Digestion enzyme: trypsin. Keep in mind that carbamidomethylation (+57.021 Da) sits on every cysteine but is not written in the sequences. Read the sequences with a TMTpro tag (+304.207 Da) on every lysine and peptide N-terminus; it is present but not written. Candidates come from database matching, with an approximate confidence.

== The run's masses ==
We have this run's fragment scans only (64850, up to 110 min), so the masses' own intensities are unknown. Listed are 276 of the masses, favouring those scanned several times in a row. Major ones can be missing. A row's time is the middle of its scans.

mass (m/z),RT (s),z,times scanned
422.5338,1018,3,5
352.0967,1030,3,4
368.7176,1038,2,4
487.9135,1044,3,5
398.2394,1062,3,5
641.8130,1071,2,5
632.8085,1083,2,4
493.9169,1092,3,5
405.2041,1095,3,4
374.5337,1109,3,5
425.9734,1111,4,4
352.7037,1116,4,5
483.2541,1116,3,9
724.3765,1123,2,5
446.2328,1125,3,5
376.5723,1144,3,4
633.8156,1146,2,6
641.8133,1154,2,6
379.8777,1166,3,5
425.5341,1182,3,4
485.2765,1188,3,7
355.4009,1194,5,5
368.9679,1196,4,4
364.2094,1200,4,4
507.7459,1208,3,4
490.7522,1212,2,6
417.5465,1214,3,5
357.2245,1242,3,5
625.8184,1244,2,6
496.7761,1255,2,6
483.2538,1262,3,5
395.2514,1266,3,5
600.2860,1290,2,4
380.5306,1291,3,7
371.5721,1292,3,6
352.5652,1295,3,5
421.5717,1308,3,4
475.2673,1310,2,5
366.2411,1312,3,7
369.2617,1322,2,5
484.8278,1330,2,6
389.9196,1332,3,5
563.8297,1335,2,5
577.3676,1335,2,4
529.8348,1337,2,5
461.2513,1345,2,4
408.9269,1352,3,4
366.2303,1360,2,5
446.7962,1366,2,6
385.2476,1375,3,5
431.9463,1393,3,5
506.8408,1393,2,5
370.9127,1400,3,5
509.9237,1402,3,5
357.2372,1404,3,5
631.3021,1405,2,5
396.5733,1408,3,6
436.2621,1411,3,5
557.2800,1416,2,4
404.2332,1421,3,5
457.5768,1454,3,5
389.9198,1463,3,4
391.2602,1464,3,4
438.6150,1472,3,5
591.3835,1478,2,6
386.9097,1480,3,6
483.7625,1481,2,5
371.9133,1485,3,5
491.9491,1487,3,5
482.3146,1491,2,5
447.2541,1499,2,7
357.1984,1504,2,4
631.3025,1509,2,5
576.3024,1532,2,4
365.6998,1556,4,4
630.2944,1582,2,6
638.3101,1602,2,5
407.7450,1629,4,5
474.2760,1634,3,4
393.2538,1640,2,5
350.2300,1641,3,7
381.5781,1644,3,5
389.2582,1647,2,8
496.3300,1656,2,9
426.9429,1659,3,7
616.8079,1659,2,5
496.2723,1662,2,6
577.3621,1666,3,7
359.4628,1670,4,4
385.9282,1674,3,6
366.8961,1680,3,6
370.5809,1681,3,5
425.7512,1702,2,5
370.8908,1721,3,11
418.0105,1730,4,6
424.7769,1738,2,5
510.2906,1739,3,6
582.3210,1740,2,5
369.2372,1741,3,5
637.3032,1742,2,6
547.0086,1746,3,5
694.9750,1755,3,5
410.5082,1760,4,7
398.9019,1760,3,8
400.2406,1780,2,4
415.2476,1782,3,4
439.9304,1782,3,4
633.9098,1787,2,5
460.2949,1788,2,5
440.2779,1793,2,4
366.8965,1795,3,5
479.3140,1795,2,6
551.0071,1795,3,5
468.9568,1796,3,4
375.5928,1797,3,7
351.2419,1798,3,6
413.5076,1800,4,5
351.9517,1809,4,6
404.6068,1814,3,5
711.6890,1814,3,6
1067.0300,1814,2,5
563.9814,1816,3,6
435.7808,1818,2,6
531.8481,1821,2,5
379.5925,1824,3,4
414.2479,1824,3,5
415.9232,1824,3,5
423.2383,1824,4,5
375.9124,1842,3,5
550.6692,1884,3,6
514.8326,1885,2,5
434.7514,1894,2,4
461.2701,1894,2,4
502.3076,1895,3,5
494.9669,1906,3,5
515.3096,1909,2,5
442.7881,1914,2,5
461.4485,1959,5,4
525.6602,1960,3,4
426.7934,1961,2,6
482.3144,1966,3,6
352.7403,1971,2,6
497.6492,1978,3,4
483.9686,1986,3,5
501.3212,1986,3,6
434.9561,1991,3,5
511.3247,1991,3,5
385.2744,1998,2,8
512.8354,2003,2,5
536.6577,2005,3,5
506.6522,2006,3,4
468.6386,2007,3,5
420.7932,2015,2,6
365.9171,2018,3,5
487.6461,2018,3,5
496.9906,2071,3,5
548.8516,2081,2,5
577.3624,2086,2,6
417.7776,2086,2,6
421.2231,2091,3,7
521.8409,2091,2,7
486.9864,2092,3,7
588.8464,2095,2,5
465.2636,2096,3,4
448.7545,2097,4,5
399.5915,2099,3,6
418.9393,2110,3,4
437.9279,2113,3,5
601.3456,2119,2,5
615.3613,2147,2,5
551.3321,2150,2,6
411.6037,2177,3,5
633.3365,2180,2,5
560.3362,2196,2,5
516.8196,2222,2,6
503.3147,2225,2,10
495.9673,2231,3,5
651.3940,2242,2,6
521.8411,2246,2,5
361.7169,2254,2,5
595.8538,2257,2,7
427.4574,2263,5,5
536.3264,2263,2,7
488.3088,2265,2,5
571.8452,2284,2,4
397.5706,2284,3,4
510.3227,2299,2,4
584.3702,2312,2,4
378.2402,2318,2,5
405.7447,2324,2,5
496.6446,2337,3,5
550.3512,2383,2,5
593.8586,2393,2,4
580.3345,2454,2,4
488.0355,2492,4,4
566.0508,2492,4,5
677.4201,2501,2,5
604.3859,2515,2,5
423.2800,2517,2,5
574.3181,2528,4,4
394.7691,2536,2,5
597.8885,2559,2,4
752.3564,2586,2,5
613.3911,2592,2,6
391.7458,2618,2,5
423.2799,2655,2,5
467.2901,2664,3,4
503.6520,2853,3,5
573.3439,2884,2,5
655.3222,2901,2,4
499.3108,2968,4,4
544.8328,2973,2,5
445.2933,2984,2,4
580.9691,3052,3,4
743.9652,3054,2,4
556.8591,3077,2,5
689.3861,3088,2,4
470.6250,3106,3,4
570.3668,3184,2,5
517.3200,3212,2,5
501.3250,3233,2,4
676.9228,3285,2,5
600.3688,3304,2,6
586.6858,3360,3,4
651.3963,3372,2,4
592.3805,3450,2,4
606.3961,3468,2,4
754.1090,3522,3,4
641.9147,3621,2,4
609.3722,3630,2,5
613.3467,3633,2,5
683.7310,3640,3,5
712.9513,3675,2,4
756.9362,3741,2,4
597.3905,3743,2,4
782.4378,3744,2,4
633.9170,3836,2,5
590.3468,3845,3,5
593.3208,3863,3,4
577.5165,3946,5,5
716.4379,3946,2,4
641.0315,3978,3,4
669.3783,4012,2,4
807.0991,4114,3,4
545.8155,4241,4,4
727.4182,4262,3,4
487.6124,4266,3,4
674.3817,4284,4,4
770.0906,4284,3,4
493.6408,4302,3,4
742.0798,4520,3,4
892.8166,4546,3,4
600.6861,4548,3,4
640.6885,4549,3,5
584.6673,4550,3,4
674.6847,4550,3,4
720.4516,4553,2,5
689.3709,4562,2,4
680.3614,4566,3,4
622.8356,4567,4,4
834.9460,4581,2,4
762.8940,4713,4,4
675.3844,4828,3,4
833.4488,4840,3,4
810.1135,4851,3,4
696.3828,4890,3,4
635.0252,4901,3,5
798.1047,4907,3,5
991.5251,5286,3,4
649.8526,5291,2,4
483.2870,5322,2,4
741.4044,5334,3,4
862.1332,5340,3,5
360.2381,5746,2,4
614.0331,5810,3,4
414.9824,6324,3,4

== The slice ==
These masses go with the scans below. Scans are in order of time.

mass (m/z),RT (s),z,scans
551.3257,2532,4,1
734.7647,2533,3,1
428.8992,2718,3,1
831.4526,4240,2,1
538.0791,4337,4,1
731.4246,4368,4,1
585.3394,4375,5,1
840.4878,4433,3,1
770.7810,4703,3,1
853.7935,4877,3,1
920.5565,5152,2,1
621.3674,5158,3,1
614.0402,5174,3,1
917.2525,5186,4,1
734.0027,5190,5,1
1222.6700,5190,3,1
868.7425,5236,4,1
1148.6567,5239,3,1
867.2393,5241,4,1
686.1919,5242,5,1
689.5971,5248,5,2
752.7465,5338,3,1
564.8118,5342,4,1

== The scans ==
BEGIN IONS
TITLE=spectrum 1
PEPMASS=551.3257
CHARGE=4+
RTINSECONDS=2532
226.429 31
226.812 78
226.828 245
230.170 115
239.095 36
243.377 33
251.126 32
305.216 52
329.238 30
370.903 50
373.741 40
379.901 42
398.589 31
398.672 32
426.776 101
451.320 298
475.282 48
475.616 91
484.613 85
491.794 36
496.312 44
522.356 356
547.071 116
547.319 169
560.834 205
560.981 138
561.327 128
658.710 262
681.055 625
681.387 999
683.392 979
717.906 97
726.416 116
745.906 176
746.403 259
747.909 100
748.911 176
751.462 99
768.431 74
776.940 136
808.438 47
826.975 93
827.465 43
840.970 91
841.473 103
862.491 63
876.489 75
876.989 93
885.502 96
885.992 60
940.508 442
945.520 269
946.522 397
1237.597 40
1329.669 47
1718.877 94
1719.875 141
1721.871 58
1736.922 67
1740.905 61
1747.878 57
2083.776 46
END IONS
Peptide: KDREWQTQAK
Confidence in the match: 99%
Marked peaks:
451.320: y1
522.356: y2
751.462: y4
426.776: b2 2+
379.901: b4 3+
726.416: b6 2+
484.613: b6 3+
776.940: b7 2+
840.970: b8 2+
560.981: b8 3+
876.489: b9 2+
862.491: y5-NH3
496.312: b3-NH3 2+
560.834: b4-NH3 2+
717.906: b6-NH3 2+
768.431: b7-NH3 2+
547.071: parent-NH3 4+
305.216: whole tag
547.319: parent-NH3 4+ 13C
841.473: b8 2+ 13C
876.989: b9 2+ 13C

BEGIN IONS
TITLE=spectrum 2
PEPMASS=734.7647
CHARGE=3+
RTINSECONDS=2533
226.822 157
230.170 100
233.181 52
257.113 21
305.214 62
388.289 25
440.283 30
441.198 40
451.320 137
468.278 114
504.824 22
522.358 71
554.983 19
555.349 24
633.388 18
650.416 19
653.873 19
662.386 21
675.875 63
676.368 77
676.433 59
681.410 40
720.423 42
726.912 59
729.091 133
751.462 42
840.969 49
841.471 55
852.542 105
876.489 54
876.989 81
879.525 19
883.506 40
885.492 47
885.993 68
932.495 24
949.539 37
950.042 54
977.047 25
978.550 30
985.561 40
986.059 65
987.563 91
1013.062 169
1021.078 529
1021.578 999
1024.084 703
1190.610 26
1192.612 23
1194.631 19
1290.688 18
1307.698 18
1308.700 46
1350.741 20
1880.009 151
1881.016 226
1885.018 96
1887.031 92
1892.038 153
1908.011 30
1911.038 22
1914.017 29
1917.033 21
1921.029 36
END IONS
The same neutral mass as scan 1, in a different charge state and at about the same time. Recurring here: that scan's b8 2+, b9 2+, y1, y2 and y4.
Peptide: KDREWQTQAK
Confidence in the match: 90%
Marked peaks:
451.320: y1
522.358: y2
650.416: y3
751.462: y4
879.525: y5
1194.631: y7
1350.741: y8
675.875: y8 2+
852.542: b2
504.824: b3 2+
662.386: b5 2+
840.969: b8 2+
876.489: b9 2+
633.388: y3-NH3
653.873: b5-NH3 2+
729.091: parent-NH3 3+
305.214: whole tag
841.471: b8 2+ 13C
876.989: b9 2+ 13C

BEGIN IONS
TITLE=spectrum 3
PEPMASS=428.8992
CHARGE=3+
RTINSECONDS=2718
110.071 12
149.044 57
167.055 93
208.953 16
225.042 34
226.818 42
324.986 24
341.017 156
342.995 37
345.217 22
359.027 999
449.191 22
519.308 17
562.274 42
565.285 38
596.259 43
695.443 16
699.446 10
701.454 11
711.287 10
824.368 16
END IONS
Peptide: RLDFGGCR
Confidence in the match: 90%
Marked peaks:
449.191: y4
596.259: y5
711.287: y6
824.368: y7
345.217: b3 2+

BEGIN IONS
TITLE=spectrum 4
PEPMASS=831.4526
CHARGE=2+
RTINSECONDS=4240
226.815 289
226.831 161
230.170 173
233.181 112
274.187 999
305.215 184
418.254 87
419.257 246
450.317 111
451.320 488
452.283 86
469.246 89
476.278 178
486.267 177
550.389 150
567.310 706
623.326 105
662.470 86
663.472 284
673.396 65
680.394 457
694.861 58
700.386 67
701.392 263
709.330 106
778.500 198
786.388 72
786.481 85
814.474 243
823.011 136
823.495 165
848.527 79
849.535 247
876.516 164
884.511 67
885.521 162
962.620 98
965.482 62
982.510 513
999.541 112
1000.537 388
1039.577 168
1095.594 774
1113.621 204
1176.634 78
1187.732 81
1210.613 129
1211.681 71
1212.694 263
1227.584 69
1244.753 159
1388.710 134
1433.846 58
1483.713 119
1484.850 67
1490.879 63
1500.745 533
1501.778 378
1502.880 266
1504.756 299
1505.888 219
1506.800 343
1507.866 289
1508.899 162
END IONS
Peptide: FDIPVYHPDVR
Confidence in the match: 99%
Marked peaks:
274.187: y2
486.267: y4
623.326: y5
786.388: y6
982.510: y8
1095.594: y9
1210.613: y10
452.283: b1
567.310: b2
680.394: b3
876.516: b5
1039.577: b6
1176.634: b7
1388.710: b9
694.861: b9 2+
965.482: y8-NH3
709.330: int PVYHPD
305.215: whole tag

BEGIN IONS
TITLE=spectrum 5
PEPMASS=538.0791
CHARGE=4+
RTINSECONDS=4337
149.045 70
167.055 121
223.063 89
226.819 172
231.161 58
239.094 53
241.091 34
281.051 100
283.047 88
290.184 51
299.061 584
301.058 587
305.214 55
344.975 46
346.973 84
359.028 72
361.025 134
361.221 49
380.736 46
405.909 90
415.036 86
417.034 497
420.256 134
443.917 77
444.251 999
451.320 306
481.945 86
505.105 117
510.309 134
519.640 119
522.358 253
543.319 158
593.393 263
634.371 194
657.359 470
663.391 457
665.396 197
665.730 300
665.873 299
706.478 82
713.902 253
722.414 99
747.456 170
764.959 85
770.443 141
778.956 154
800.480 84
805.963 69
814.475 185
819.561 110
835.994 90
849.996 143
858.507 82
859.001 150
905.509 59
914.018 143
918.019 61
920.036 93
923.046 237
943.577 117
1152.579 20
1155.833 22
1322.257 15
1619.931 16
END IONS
Peptide: RVAEALRDDLLAAK
Confidence in the match: 99%
Marked peaks:
451.320: y1
522.358: y2
593.393: y3
706.478: y4
819.561: y5
231.161: b1 2+
380.736: b4 2+
405.909: b8 3+
665.873: b9 2+
444.251: b9 3+
722.414: b10 2+
481.945: b10 3+
778.956: b11 2+
519.640: b11 3+
814.475: b12 2+
543.319: b12 3+
849.996: b13 2+
835.994: y13-H2O 2+
657.359: b9-NH3 2+
713.902: b10-NH3 2+
770.443: b11-NH3 2+
805.963: b12-NH3 2+
305.214: whole tag

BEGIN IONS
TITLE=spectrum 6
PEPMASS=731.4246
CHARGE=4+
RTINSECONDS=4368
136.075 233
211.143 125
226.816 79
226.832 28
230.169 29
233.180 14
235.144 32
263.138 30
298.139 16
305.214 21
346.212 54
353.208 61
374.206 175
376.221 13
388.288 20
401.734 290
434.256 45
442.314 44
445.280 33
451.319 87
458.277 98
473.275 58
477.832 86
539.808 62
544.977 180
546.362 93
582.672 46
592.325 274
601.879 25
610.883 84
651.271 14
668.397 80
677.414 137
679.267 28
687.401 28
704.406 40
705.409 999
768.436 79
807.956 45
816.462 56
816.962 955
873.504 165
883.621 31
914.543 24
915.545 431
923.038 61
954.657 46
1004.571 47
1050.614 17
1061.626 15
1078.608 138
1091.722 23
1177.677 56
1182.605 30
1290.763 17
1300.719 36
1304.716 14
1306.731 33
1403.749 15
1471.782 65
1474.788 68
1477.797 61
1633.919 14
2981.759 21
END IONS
Peptide: ETGIPLYVLPAEDEHAKK
Confidence in the match: 99%
Marked peaks:
451.319: y1
883.621: y2
442.314: y2 2+
954.657: y3
477.832: y3 2+
1091.722: y4
546.362: y4 2+
610.883: y5 2+
668.397: y6 2+
768.436: y8 2+
816.962: y9 2+
544.977: y9 3+
873.504: y10 2+
582.672: y10 3+
923.038: y11 2+
1004.571: y12 2+
434.256: b1
592.325: b3
705.409: b4
915.545: b6
1078.608: b7
1177.677: b8
1290.763: b9
601.879: y5-H2O 2+
807.956: y9-H2O 2+
687.401: b4-H2O
677.414: a4
1050.614: a7
211.143: int IP
235.144: int YV-CO
263.138: int YV
298.139: int PAE
374.206: int PLY
376.221: int LYV
473.275: int PLYV
679.267: int PAEDEH
136.075: imm Y
305.214: whole tag

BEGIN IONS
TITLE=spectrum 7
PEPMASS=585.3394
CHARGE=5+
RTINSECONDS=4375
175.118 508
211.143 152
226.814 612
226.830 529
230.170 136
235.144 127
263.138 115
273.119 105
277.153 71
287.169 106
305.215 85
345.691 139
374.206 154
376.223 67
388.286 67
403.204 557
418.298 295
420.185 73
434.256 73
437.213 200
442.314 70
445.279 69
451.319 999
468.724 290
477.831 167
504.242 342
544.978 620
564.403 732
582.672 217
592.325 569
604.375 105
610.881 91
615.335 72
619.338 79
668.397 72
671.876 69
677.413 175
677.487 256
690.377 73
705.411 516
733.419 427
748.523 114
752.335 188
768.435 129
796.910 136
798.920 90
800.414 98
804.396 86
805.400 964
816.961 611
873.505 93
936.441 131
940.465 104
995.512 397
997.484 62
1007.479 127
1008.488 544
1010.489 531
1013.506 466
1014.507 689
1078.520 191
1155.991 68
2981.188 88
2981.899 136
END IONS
The same neutral mass as scan 6, in a different charge state and at about the same time. Recurring here: that scan's y3 2+, y5 2+, y6 2+, y8 2+, y9 2+, y9 3+, y10 2+ and y10 3+.
Peptide: ETGIPLYVLPAEDEHAKK
Confidence in the match: 99%
Marked peaks:
451.319: y1
442.314: y2 2+
477.831: y3 2+
610.881: y5 2+
668.397: y6 2+
768.435: y8 2+
816.961: y9 2+
544.978: y9 3+
873.505: y10 2+
582.672: y10 3+
434.256: b1
592.325: b3
705.411: b4
677.413: a4
374.206: int PLY
376.223: int LYV
305.215: whole tag

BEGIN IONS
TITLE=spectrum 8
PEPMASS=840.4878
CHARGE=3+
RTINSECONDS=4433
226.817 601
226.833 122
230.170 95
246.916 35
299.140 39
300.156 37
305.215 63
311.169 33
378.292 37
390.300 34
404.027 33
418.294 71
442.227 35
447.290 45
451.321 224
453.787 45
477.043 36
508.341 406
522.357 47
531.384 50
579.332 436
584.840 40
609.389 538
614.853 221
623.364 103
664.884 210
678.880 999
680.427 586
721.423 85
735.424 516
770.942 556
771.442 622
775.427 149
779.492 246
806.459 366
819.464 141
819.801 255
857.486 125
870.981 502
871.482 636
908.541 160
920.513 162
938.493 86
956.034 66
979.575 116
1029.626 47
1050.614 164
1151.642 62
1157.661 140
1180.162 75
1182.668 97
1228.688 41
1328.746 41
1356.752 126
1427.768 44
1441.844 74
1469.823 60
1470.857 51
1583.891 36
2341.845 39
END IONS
Peptide: RLSGPLGGDAQIAAEVATGK
Confidence in the match: 99%
Marked peaks:
451.321: y1
508.341: y2
609.389: y3
680.427: y4
779.492: y5
908.541: y6
979.575: y7
1050.614: y8
1157.661: b9
579.332: b9 2+
1228.688: b10
614.853: b10 2+
1356.752: b11
678.880: b11 2+
1469.823: b12
735.424: b12 2+
770.942: b13 2+
806.459: b14 2+
870.981: b15 2+
920.513: b16 2+
956.034: b17 2+
1441.844: a12
300.156: int AEV
305.215: whole tag
771.442: b13 2+ 13C
871.482: b15 2+ 13C

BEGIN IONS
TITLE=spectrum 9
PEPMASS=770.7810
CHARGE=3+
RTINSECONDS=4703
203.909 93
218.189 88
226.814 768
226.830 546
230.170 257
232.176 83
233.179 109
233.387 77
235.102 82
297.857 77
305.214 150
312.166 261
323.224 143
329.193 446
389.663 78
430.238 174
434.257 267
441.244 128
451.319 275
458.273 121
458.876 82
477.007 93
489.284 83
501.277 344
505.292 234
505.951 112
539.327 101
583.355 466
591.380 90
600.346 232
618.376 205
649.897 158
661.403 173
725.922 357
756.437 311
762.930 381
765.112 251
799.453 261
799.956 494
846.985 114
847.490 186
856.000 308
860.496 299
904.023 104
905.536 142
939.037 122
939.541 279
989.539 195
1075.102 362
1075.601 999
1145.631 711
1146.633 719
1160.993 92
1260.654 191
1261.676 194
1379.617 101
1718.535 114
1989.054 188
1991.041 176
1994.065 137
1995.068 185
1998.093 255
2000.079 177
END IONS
Peptide: EALKN[Deamidated]GVEFIVATPGR
Confidence in the match: 99%
Marked peaks:
329.193: y3
430.238: y4
501.277: y5
600.346: y6
860.496: y8
989.539: y9
1145.631: y11
1260.654: y12
846.985: y13 2+
939.037: y15 2+
434.257: b1
505.292: b2
618.376: b3
583.355: b5 2+
661.403: b7 2+
725.922: b8 2+
799.453: b9 2+
856.000: b10 2+
905.536: b11 2+
312.166: y3-NH3
847.490: b10-NH3 2+
765.112: parent-NH3 3+
305.214: whole tag
799.956: b9 2+ 13C
1146.633: y11 13C

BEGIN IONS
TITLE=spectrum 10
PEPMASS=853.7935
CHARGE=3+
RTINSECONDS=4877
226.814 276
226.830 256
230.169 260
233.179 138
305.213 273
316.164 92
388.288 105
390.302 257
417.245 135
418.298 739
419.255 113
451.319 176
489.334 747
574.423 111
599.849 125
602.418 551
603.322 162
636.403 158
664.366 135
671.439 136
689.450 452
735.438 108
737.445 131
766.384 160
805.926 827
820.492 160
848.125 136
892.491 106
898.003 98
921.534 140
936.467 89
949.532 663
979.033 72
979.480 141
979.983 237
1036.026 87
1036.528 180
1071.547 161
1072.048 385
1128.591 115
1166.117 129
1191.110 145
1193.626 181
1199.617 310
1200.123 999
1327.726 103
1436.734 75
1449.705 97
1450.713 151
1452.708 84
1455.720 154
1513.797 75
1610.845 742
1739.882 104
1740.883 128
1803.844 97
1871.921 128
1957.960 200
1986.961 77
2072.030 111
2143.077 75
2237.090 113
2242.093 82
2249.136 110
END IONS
Peptide: LAISMEPGEEKYWLER
Confidence in the match: 99%
Marked peaks:
417.245: y3
603.322: y4
766.384: y5
599.849: y6 2+
1327.726: y7
664.366: y7 2+
1513.797: y9
1610.845: y10
805.926: y10 2+
1739.882: y11
1957.960: y13
979.480: y13 2+
1036.026: y14 2+
1071.547: y15 2+
418.298: b1
489.334: b2
602.418: b3
689.450: b4
820.492: b5
949.532: b6
979.033: b12 2+
671.439: b4-H2O
390.302: a1
574.423: a3
921.534: a6
848.125: parent-NH3 3+
305.213: whole tag
979.983: y13 2+ 13C
1036.528: y14 2+ 13C
1072.048: y15 2+ 13C
1740.883: y11 13C

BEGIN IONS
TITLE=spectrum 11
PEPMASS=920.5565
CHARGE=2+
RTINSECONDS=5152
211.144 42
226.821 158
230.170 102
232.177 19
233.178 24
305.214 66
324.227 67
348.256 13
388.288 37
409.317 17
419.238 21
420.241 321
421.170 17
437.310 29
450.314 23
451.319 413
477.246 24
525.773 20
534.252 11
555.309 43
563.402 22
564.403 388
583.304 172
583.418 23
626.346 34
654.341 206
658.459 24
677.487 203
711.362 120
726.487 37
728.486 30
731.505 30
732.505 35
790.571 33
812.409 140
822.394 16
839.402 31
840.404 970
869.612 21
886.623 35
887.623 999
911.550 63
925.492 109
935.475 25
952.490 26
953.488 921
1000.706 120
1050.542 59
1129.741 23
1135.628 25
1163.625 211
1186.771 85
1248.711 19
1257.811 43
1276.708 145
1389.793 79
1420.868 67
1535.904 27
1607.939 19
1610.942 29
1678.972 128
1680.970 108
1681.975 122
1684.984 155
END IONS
Peptide: DYAGEIPLILK
Confidence in the match: 99%
Marked peaks:
451.319: y1
564.403: y2
677.487: y3
790.571: y4
887.623: y5
1000.706: y6
1129.741: y7
1186.771: y8
1257.811: y9
1420.868: y10
420.241: b1
583.304: b2
654.341: b3
711.362: b4
840.404: b5
953.488: b6
1050.542: b7
1163.625: b8
1276.708: b9
1389.793: b10
822.394: b5-H2O
935.475: b6-H2O
555.309: a2
626.346: a3
812.409: a5
925.492: a6
1135.628: a8
1248.711: a9
911.550: parent-H2O 2+
211.144: int IP
324.227: int IPL
421.170: int YAGE
437.310: int IPLI
305.214: whole tag

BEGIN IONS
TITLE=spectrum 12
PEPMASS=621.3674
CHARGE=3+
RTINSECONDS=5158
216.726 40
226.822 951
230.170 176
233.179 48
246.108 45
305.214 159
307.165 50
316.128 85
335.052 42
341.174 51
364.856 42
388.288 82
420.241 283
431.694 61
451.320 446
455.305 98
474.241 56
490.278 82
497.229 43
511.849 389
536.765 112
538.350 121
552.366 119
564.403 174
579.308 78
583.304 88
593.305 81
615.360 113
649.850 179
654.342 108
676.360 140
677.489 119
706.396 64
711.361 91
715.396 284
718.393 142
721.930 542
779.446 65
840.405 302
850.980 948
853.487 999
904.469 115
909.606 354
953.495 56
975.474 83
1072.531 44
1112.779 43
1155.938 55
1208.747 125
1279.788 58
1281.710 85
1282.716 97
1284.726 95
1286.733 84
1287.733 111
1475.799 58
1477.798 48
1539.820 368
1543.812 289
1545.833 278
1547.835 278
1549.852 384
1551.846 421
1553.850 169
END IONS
Peptide: no confident match

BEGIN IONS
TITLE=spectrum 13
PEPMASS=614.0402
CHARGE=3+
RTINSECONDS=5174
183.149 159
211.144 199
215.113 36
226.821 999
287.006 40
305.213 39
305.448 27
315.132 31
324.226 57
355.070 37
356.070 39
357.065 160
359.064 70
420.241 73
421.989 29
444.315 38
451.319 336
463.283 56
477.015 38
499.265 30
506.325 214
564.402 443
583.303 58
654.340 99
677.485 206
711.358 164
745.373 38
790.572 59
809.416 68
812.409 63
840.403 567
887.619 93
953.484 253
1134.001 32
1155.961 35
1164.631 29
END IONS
The same neutral mass as scan 11, in a different charge state and at about the same time. The peaks in common include scan 11's b4, b5, b6, y1, y2, y3, y4 and y5.
Peptide: DYAGEIPLILK
Confidence in the match: 99%
Marked peaks:
451.319: y1
564.402: y2
677.485: y3
790.572: y4
887.619: y5
444.315: y5 2+
420.241: b1
583.303: b2
654.340: b3
711.358: b4
840.403: b5
953.484: b6
812.409: a5
183.149: int IP-CO
211.144: int IP
324.226: int IPL
305.213: whole tag

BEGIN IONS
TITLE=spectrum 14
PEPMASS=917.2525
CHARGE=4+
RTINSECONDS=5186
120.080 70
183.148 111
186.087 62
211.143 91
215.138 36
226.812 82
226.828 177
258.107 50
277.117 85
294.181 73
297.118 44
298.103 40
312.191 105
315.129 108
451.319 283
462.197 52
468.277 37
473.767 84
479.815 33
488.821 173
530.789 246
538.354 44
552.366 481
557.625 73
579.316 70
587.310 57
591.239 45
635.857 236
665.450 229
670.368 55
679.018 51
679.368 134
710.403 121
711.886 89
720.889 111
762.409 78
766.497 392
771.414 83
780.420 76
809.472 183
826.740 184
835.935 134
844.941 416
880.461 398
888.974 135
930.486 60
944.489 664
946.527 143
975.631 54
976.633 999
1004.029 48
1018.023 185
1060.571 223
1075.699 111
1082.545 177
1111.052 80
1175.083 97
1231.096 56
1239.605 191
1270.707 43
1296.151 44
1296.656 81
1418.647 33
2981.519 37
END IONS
Peptide: YIEVHNPLSTTEAQFEGQEIVPITLTK
Confidence in the match: 99%
Marked peaks:
451.319: y1
552.366: y2
665.450: y3
766.497: y4
976.633: y6
488.821: y6 2+
1075.699: y7
538.354: y7 2+
468.277: b1
710.403: b3
809.472: b4
946.527: b5
473.767: b5 2+
1060.571: b6
530.789: b6 2+
579.316: b7 2+
1270.707: b8
635.857: b8 2+
679.368: b9 2+
780.420: b11 2+
844.941: b12 2+
880.461: b13 2+
944.489: b14 2+
1018.023: b15 2+
1082.545: b16 2+
1111.052: b17 2+
1175.083: b18 2+
1239.605: b19 2+
1296.151: b20 2+
479.815: y6-H2O 2+
670.368: b9-H2O 2+
720.889: b10-H2O 2+
771.414: b11-H2O 2+
835.935: b12-H2O 2+
1231.096: b19-NH3 2+
183.148: int PL-CO
186.087: int GQ
211.143: int PL
215.138: int IT
258.107: int QE
277.117: int FE
294.181: int PIT-H2O
297.118: int EGQ-H2O
312.191: int PIT
315.129: int EGQ
462.197: int QFEG
120.080: imm F
1296.656: b20 2+ 13C

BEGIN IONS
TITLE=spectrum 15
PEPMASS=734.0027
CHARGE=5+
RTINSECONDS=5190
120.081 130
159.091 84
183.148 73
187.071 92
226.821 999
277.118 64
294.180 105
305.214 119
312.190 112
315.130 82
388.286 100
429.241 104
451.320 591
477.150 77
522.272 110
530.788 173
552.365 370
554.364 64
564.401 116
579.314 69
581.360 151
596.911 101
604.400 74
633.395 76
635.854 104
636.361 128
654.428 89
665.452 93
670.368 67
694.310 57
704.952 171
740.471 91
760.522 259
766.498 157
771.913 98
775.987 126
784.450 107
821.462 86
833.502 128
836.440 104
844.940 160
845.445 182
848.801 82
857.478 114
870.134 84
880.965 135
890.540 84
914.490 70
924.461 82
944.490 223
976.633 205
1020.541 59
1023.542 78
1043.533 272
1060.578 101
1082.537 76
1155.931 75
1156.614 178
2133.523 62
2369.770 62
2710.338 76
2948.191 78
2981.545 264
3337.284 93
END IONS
Same neutral mass as scan 14, at another charge and at about the same time. The peaks in common include scan 14's b12 2+, b14 2+, b16 2+, y1, y2, y3, y4 and y6.
Peptide: YIEVHNPLSTTEAQFEGQEIVPITLTK
Confidence in the match: 90%
Marked peaks:
451.320: y1
552.365: y2
665.452: y3
766.498: y4
976.633: y6
581.360: b2
1060.578: b6
530.788: b6 2+
579.314: b7 2+
635.854: b8 2+
844.940: b12 2+
944.490: b14 2+
1082.537: b16 2+
1043.533: b6-NH3
522.272: b6-NH3 2+
670.368: b9-H2O 2+
771.913: b11-NH3 2+
836.440: b12-NH3 2+
294.180: int PIT-H2O
312.190: int PIT
315.130: int EGQ
120.081: imm F
305.214: whole tag
636.361: b8 2+ 13C
845.445: b12 2+ 13C

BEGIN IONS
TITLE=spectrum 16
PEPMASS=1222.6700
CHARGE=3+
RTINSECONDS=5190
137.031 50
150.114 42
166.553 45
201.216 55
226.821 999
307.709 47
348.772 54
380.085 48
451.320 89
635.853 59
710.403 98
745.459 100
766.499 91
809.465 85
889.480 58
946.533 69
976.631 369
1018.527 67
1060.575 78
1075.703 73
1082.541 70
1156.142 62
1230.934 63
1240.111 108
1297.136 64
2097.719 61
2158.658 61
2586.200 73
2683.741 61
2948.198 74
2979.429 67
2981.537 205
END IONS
Same neutral mass as scan 14, in a different charge state and at about the same time. The peaks in common include scan 14's b5, b6, b8 2+, b16 2+, y1, y4, y6 and y7.
Peptide: YIEVHNPLSTTEAQFEGQEIVPITLTK
Confidence in the match: 90%
Marked peaks:
451.320: y1
766.499: y4
976.631: y6
1075.703: y7
710.403: b3
809.465: b4
946.533: b5
1060.575: b6
635.853: b8 2+
1082.541: b16 2+

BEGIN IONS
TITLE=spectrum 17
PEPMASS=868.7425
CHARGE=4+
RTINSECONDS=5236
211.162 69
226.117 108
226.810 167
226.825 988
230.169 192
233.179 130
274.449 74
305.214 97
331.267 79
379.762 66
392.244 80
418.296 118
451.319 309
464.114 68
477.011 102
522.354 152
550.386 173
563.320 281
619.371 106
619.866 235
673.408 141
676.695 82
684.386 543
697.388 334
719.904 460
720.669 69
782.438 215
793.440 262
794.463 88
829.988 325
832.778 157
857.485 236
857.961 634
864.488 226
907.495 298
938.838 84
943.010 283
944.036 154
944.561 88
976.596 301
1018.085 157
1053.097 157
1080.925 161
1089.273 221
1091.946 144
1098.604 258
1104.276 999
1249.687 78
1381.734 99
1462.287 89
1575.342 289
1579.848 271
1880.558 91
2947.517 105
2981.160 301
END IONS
Peptide: SGKS[Formyl]ELEAFEVALENVRPTVEVK
Confidence in the match: 80%
Marked peaks:
451.319: y1
550.386: y2
976.596: y6
673.408: y9 2+
794.463: y11 2+
829.988: y12 2+
944.036: y14 2+
1053.097: y16 2+
392.244: b1
563.320: b5 2+
619.866: b6 2+
684.386: b7 2+
719.904: b8 2+
793.440: b9 2+
857.961: b10 2+
907.495: b11 2+
943.010: b12 2+
832.778: b17 3+
864.488: parent-NH3 4+
305.214: whole tag

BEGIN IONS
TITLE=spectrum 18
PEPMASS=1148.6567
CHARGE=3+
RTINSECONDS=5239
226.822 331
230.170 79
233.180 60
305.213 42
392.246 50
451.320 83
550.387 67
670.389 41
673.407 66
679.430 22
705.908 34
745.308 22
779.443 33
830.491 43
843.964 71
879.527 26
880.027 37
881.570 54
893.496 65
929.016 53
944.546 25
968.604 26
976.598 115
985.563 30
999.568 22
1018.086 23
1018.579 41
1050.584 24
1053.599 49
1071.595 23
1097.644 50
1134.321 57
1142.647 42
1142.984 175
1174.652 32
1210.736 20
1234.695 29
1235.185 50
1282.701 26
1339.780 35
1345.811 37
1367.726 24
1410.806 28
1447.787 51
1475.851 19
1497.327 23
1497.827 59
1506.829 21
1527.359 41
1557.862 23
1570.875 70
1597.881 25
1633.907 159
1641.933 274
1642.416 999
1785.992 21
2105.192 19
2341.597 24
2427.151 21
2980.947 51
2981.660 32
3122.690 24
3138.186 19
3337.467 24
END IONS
Peptide: SGKSELEAFEVALENVRPTVEVK
Confidence in the match: 99%
Marked peaks:
451.320: y1
550.387: y2
679.430: y3
976.598: y6
1345.811: y9
673.407: y9 2+
879.527: y13 2+
2105.192: y16
392.246: b1
881.570: b3
968.604: b4
1097.644: b5
1210.736: b6
1339.780: b7
670.389: b7 2+
1410.806: b8
705.908: b8 2+
1557.862: b9
779.443: b9 2+
843.964: b10 2+
1785.992: b11
893.496: b11 2+
929.016: b12 2+
985.563: b13 2+
1234.695: b17 2+
1447.787: b21 2+
1497.327: b22 2+
1641.933: y12-NH3
1142.647: parent-H2O 3+
1142.984: parent-NH3 3+
305.213: whole tag
880.027: y13 2+ 13C
1497.827: b22 2+ 13C

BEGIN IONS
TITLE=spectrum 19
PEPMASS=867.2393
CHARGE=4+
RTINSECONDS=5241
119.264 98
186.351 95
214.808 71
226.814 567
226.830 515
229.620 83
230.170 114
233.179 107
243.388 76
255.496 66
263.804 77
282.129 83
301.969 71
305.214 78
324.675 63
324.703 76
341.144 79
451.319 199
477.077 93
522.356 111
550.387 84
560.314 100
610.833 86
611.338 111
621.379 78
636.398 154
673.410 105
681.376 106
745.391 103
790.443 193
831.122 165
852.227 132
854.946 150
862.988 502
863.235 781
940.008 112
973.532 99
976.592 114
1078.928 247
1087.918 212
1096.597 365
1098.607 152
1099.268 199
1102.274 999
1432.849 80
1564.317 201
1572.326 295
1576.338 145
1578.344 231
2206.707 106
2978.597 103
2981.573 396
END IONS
Peptide: SGKSELEAFEVALENVRPTVEVK with a sodium ion in place of a proton (+21.982 Da); the site is not settled
Confidence in the match: 40%
Marked peaks:
451.319: y1
550.387: y2
976.592: y6
673.410: y9 2+
560.314: b5 2+
681.376: b7 2+
790.443: b9 2+
854.946: b10 2+
940.008: b12 2+
862.988: parent-NH3 4+
305.214: whole tag
863.235: parent-NH3 4+ 13C

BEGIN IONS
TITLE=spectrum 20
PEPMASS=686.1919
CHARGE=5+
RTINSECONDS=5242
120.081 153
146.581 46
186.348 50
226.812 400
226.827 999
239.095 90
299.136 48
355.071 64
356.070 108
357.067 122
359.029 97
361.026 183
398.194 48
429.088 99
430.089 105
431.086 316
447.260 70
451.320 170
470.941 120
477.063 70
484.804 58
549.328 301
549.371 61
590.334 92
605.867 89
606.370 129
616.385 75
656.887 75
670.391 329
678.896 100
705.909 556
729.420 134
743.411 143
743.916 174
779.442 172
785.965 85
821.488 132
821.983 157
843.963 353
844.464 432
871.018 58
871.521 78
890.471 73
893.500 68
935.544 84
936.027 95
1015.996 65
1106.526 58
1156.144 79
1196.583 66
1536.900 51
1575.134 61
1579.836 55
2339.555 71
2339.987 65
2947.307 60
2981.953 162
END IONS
Compared with scan 18, the neutral mass is about 17.03 Da lighter. The peaks in common include scan 18's b7 2+, b8 2+, b9 2+, b10 2+, b11 2+ and y1. Moved by the same mass, divided by the ion's charge: scan 18's y13 2+ to 871.018.
Peptide: SGKSELEAFEVALEN[Ammonia-loss]VRPTVEVK
Confidence in the match: 70%
Marked peaks:
451.320: y1
616.385: y8 2+
729.420: y10 2+
785.965: y11 2+
821.488: y12 2+
871.018: y13 2+
935.544: y14 2+
484.804: b4 2+
549.328: b5 2+
605.867: b6 2+
670.391: b7 2+
705.909: b8 2+
779.442: b9 2+
843.963: b10 2+
893.500: b11 2+
120.081: imm F
606.370: b6 2+ 13C
821.983: y12 2+ 13C
844.464: b10 2+ 13C
871.521: y13 2+ 13C

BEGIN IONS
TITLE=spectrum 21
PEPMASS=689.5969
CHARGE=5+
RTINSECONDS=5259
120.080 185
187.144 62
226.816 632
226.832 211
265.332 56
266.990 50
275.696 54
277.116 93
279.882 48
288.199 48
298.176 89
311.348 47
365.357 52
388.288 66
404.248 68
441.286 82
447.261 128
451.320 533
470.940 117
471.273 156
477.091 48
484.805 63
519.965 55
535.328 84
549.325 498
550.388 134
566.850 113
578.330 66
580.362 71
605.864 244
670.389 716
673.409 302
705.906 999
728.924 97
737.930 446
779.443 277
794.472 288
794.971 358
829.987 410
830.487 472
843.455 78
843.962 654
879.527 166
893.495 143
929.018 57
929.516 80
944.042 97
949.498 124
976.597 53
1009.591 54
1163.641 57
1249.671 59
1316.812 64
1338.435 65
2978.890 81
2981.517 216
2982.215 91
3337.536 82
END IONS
The same neutral mass as scan 18, at another charge and at about the same time. Recurring here: that scan's b10 2+, b11 2+, b12 2+, y1, y2, y6, y9 2+ and y13 2+.
Peptide: SGKSELEAFEVALENVRPTVEVK
Confidence in the match: 99%
Marked peaks:
451.320: y1
550.388: y2
275.696: y2 2+
976.597: y6
566.850: y7 2+
673.409: y9 2+
737.930: y10 2+
794.472: y11 2+
829.987: y12 2+
879.527: y13 2+
944.042: y14 2+
441.286: b3 2+
484.805: b4 2+
549.325: b5 2+
605.864: b6 2+
670.389: b7 2+
705.906: b8 2+
779.443: b9 2+
843.962: b10 2+
893.495: b11 2+
929.018: b12 2+
728.924: y10-H2O 2+
277.116: int FE
298.176: int PTV
120.080: imm F
794.971: y11 2+ 13C
830.487: y12 2+ 13C
929.516: b12 2+ 13C

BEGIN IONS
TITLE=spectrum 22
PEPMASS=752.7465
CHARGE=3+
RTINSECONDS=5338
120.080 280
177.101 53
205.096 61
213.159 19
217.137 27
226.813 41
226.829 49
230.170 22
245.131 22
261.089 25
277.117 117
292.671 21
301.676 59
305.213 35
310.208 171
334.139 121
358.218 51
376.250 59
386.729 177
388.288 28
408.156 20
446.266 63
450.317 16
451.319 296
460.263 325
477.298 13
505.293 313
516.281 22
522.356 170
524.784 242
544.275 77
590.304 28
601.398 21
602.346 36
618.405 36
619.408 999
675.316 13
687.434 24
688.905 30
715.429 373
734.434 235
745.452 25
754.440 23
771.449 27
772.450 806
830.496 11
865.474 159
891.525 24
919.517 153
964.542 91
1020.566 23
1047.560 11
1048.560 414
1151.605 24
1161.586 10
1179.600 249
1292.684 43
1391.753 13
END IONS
Peptide: AEPLGFEMIVMDPAK
Confidence in the match: 99%
Marked peaks:
451.319: y1
522.356: y2
619.408: y3
310.208: y3 2+
734.434: y4
865.474: y5
964.542: y6
376.250: b1
505.293: b2
602.346: b3
715.429: b4
772.450: b5
919.517: b6
1048.560: b7
1179.600: b8
1292.684: b9
1391.753: b10
601.398: y3-H2O
754.440: b5-H2O
1161.586: b8-H2O
477.298: a2
687.434: a4
891.525: a6
1020.566: a7
1151.605: a8
177.101: int GF-CO
205.096: int GF
213.159: int IV
217.137: int MI-CO
245.131: int MI
261.089: int EM
277.117: int FE
334.139: int GFE
408.156: int FEM
544.275: int PLGFE
675.316: int PLGFEM
120.080: imm F
305.213: whole tag

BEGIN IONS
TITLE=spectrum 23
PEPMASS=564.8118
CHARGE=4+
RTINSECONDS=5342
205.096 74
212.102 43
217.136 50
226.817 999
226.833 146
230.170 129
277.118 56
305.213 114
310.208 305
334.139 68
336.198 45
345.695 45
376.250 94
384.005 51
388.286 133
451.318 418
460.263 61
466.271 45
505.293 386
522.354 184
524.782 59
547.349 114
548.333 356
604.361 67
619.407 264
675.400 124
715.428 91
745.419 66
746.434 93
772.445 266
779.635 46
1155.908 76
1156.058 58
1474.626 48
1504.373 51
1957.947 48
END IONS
Same neutral mass as scan 22, at another charge and at about the same time. Shared peaks include that scan's b1, b2, b4, b5, y1, y2, y3 and y3 2+.
Peptide: AEPLGFEMIVMDPAK
Confidence in the match: 99%
Marked peaks:
451.318: y1
522.354: y2
619.407: y3
310.208: y3 2+
376.250: b1
505.293: b2
715.428: b4
772.445: b5
334.139: int GFE
305.213: whole tag

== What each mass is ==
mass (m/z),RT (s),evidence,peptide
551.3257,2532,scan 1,KDREWQTQAK
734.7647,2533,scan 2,KDREWQTQAK
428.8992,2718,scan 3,RLDFGGCR
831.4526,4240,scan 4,FDIPVYHPDVR
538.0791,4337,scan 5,RVAEALRDDLLAAK
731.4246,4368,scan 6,ETGIPLYVLPAEDEHAKK
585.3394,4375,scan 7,ETGIPLYVLPAEDEHAKK
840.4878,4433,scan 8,RLSGPLGGDAQIAAEVATGK
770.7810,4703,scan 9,EALKN[Deamidated]GVEFIVATPGR
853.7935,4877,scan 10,LAISMEPGEEKYWLER
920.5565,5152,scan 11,DYAGEIPLILK
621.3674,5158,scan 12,unassigned
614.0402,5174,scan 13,DYAGEIPLILK
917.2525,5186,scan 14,YIEVHNPLSTTEAQFEGQEIVPITLTK
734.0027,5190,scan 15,YIEVHNPLSTTEAQFEGQEIVPITLTK
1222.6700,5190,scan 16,YIEVHNPLSTTEAQFEGQEIVPITLTK
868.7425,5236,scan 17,SGKS[Formyl]ELEAFEVALENVRPTVEVK (uncertain)
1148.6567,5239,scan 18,SGKSELEAFEVALENVRPTVEVK
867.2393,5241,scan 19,SGKSELEAFEVALENVRPTVEVK with a sodium ion in place of a proton (+21.982 Da) (unlocalised) (only a guess)
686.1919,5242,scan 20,SGKSELEAFEVALEN[Ammonia-loss]VRPTVEVK (uncertain)
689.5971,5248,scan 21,SGKSELEAFEVALENVRPTVEVK
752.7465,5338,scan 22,AEPLGFEMIVMDPAK
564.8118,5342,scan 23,AEPLGFEMIVMDPAK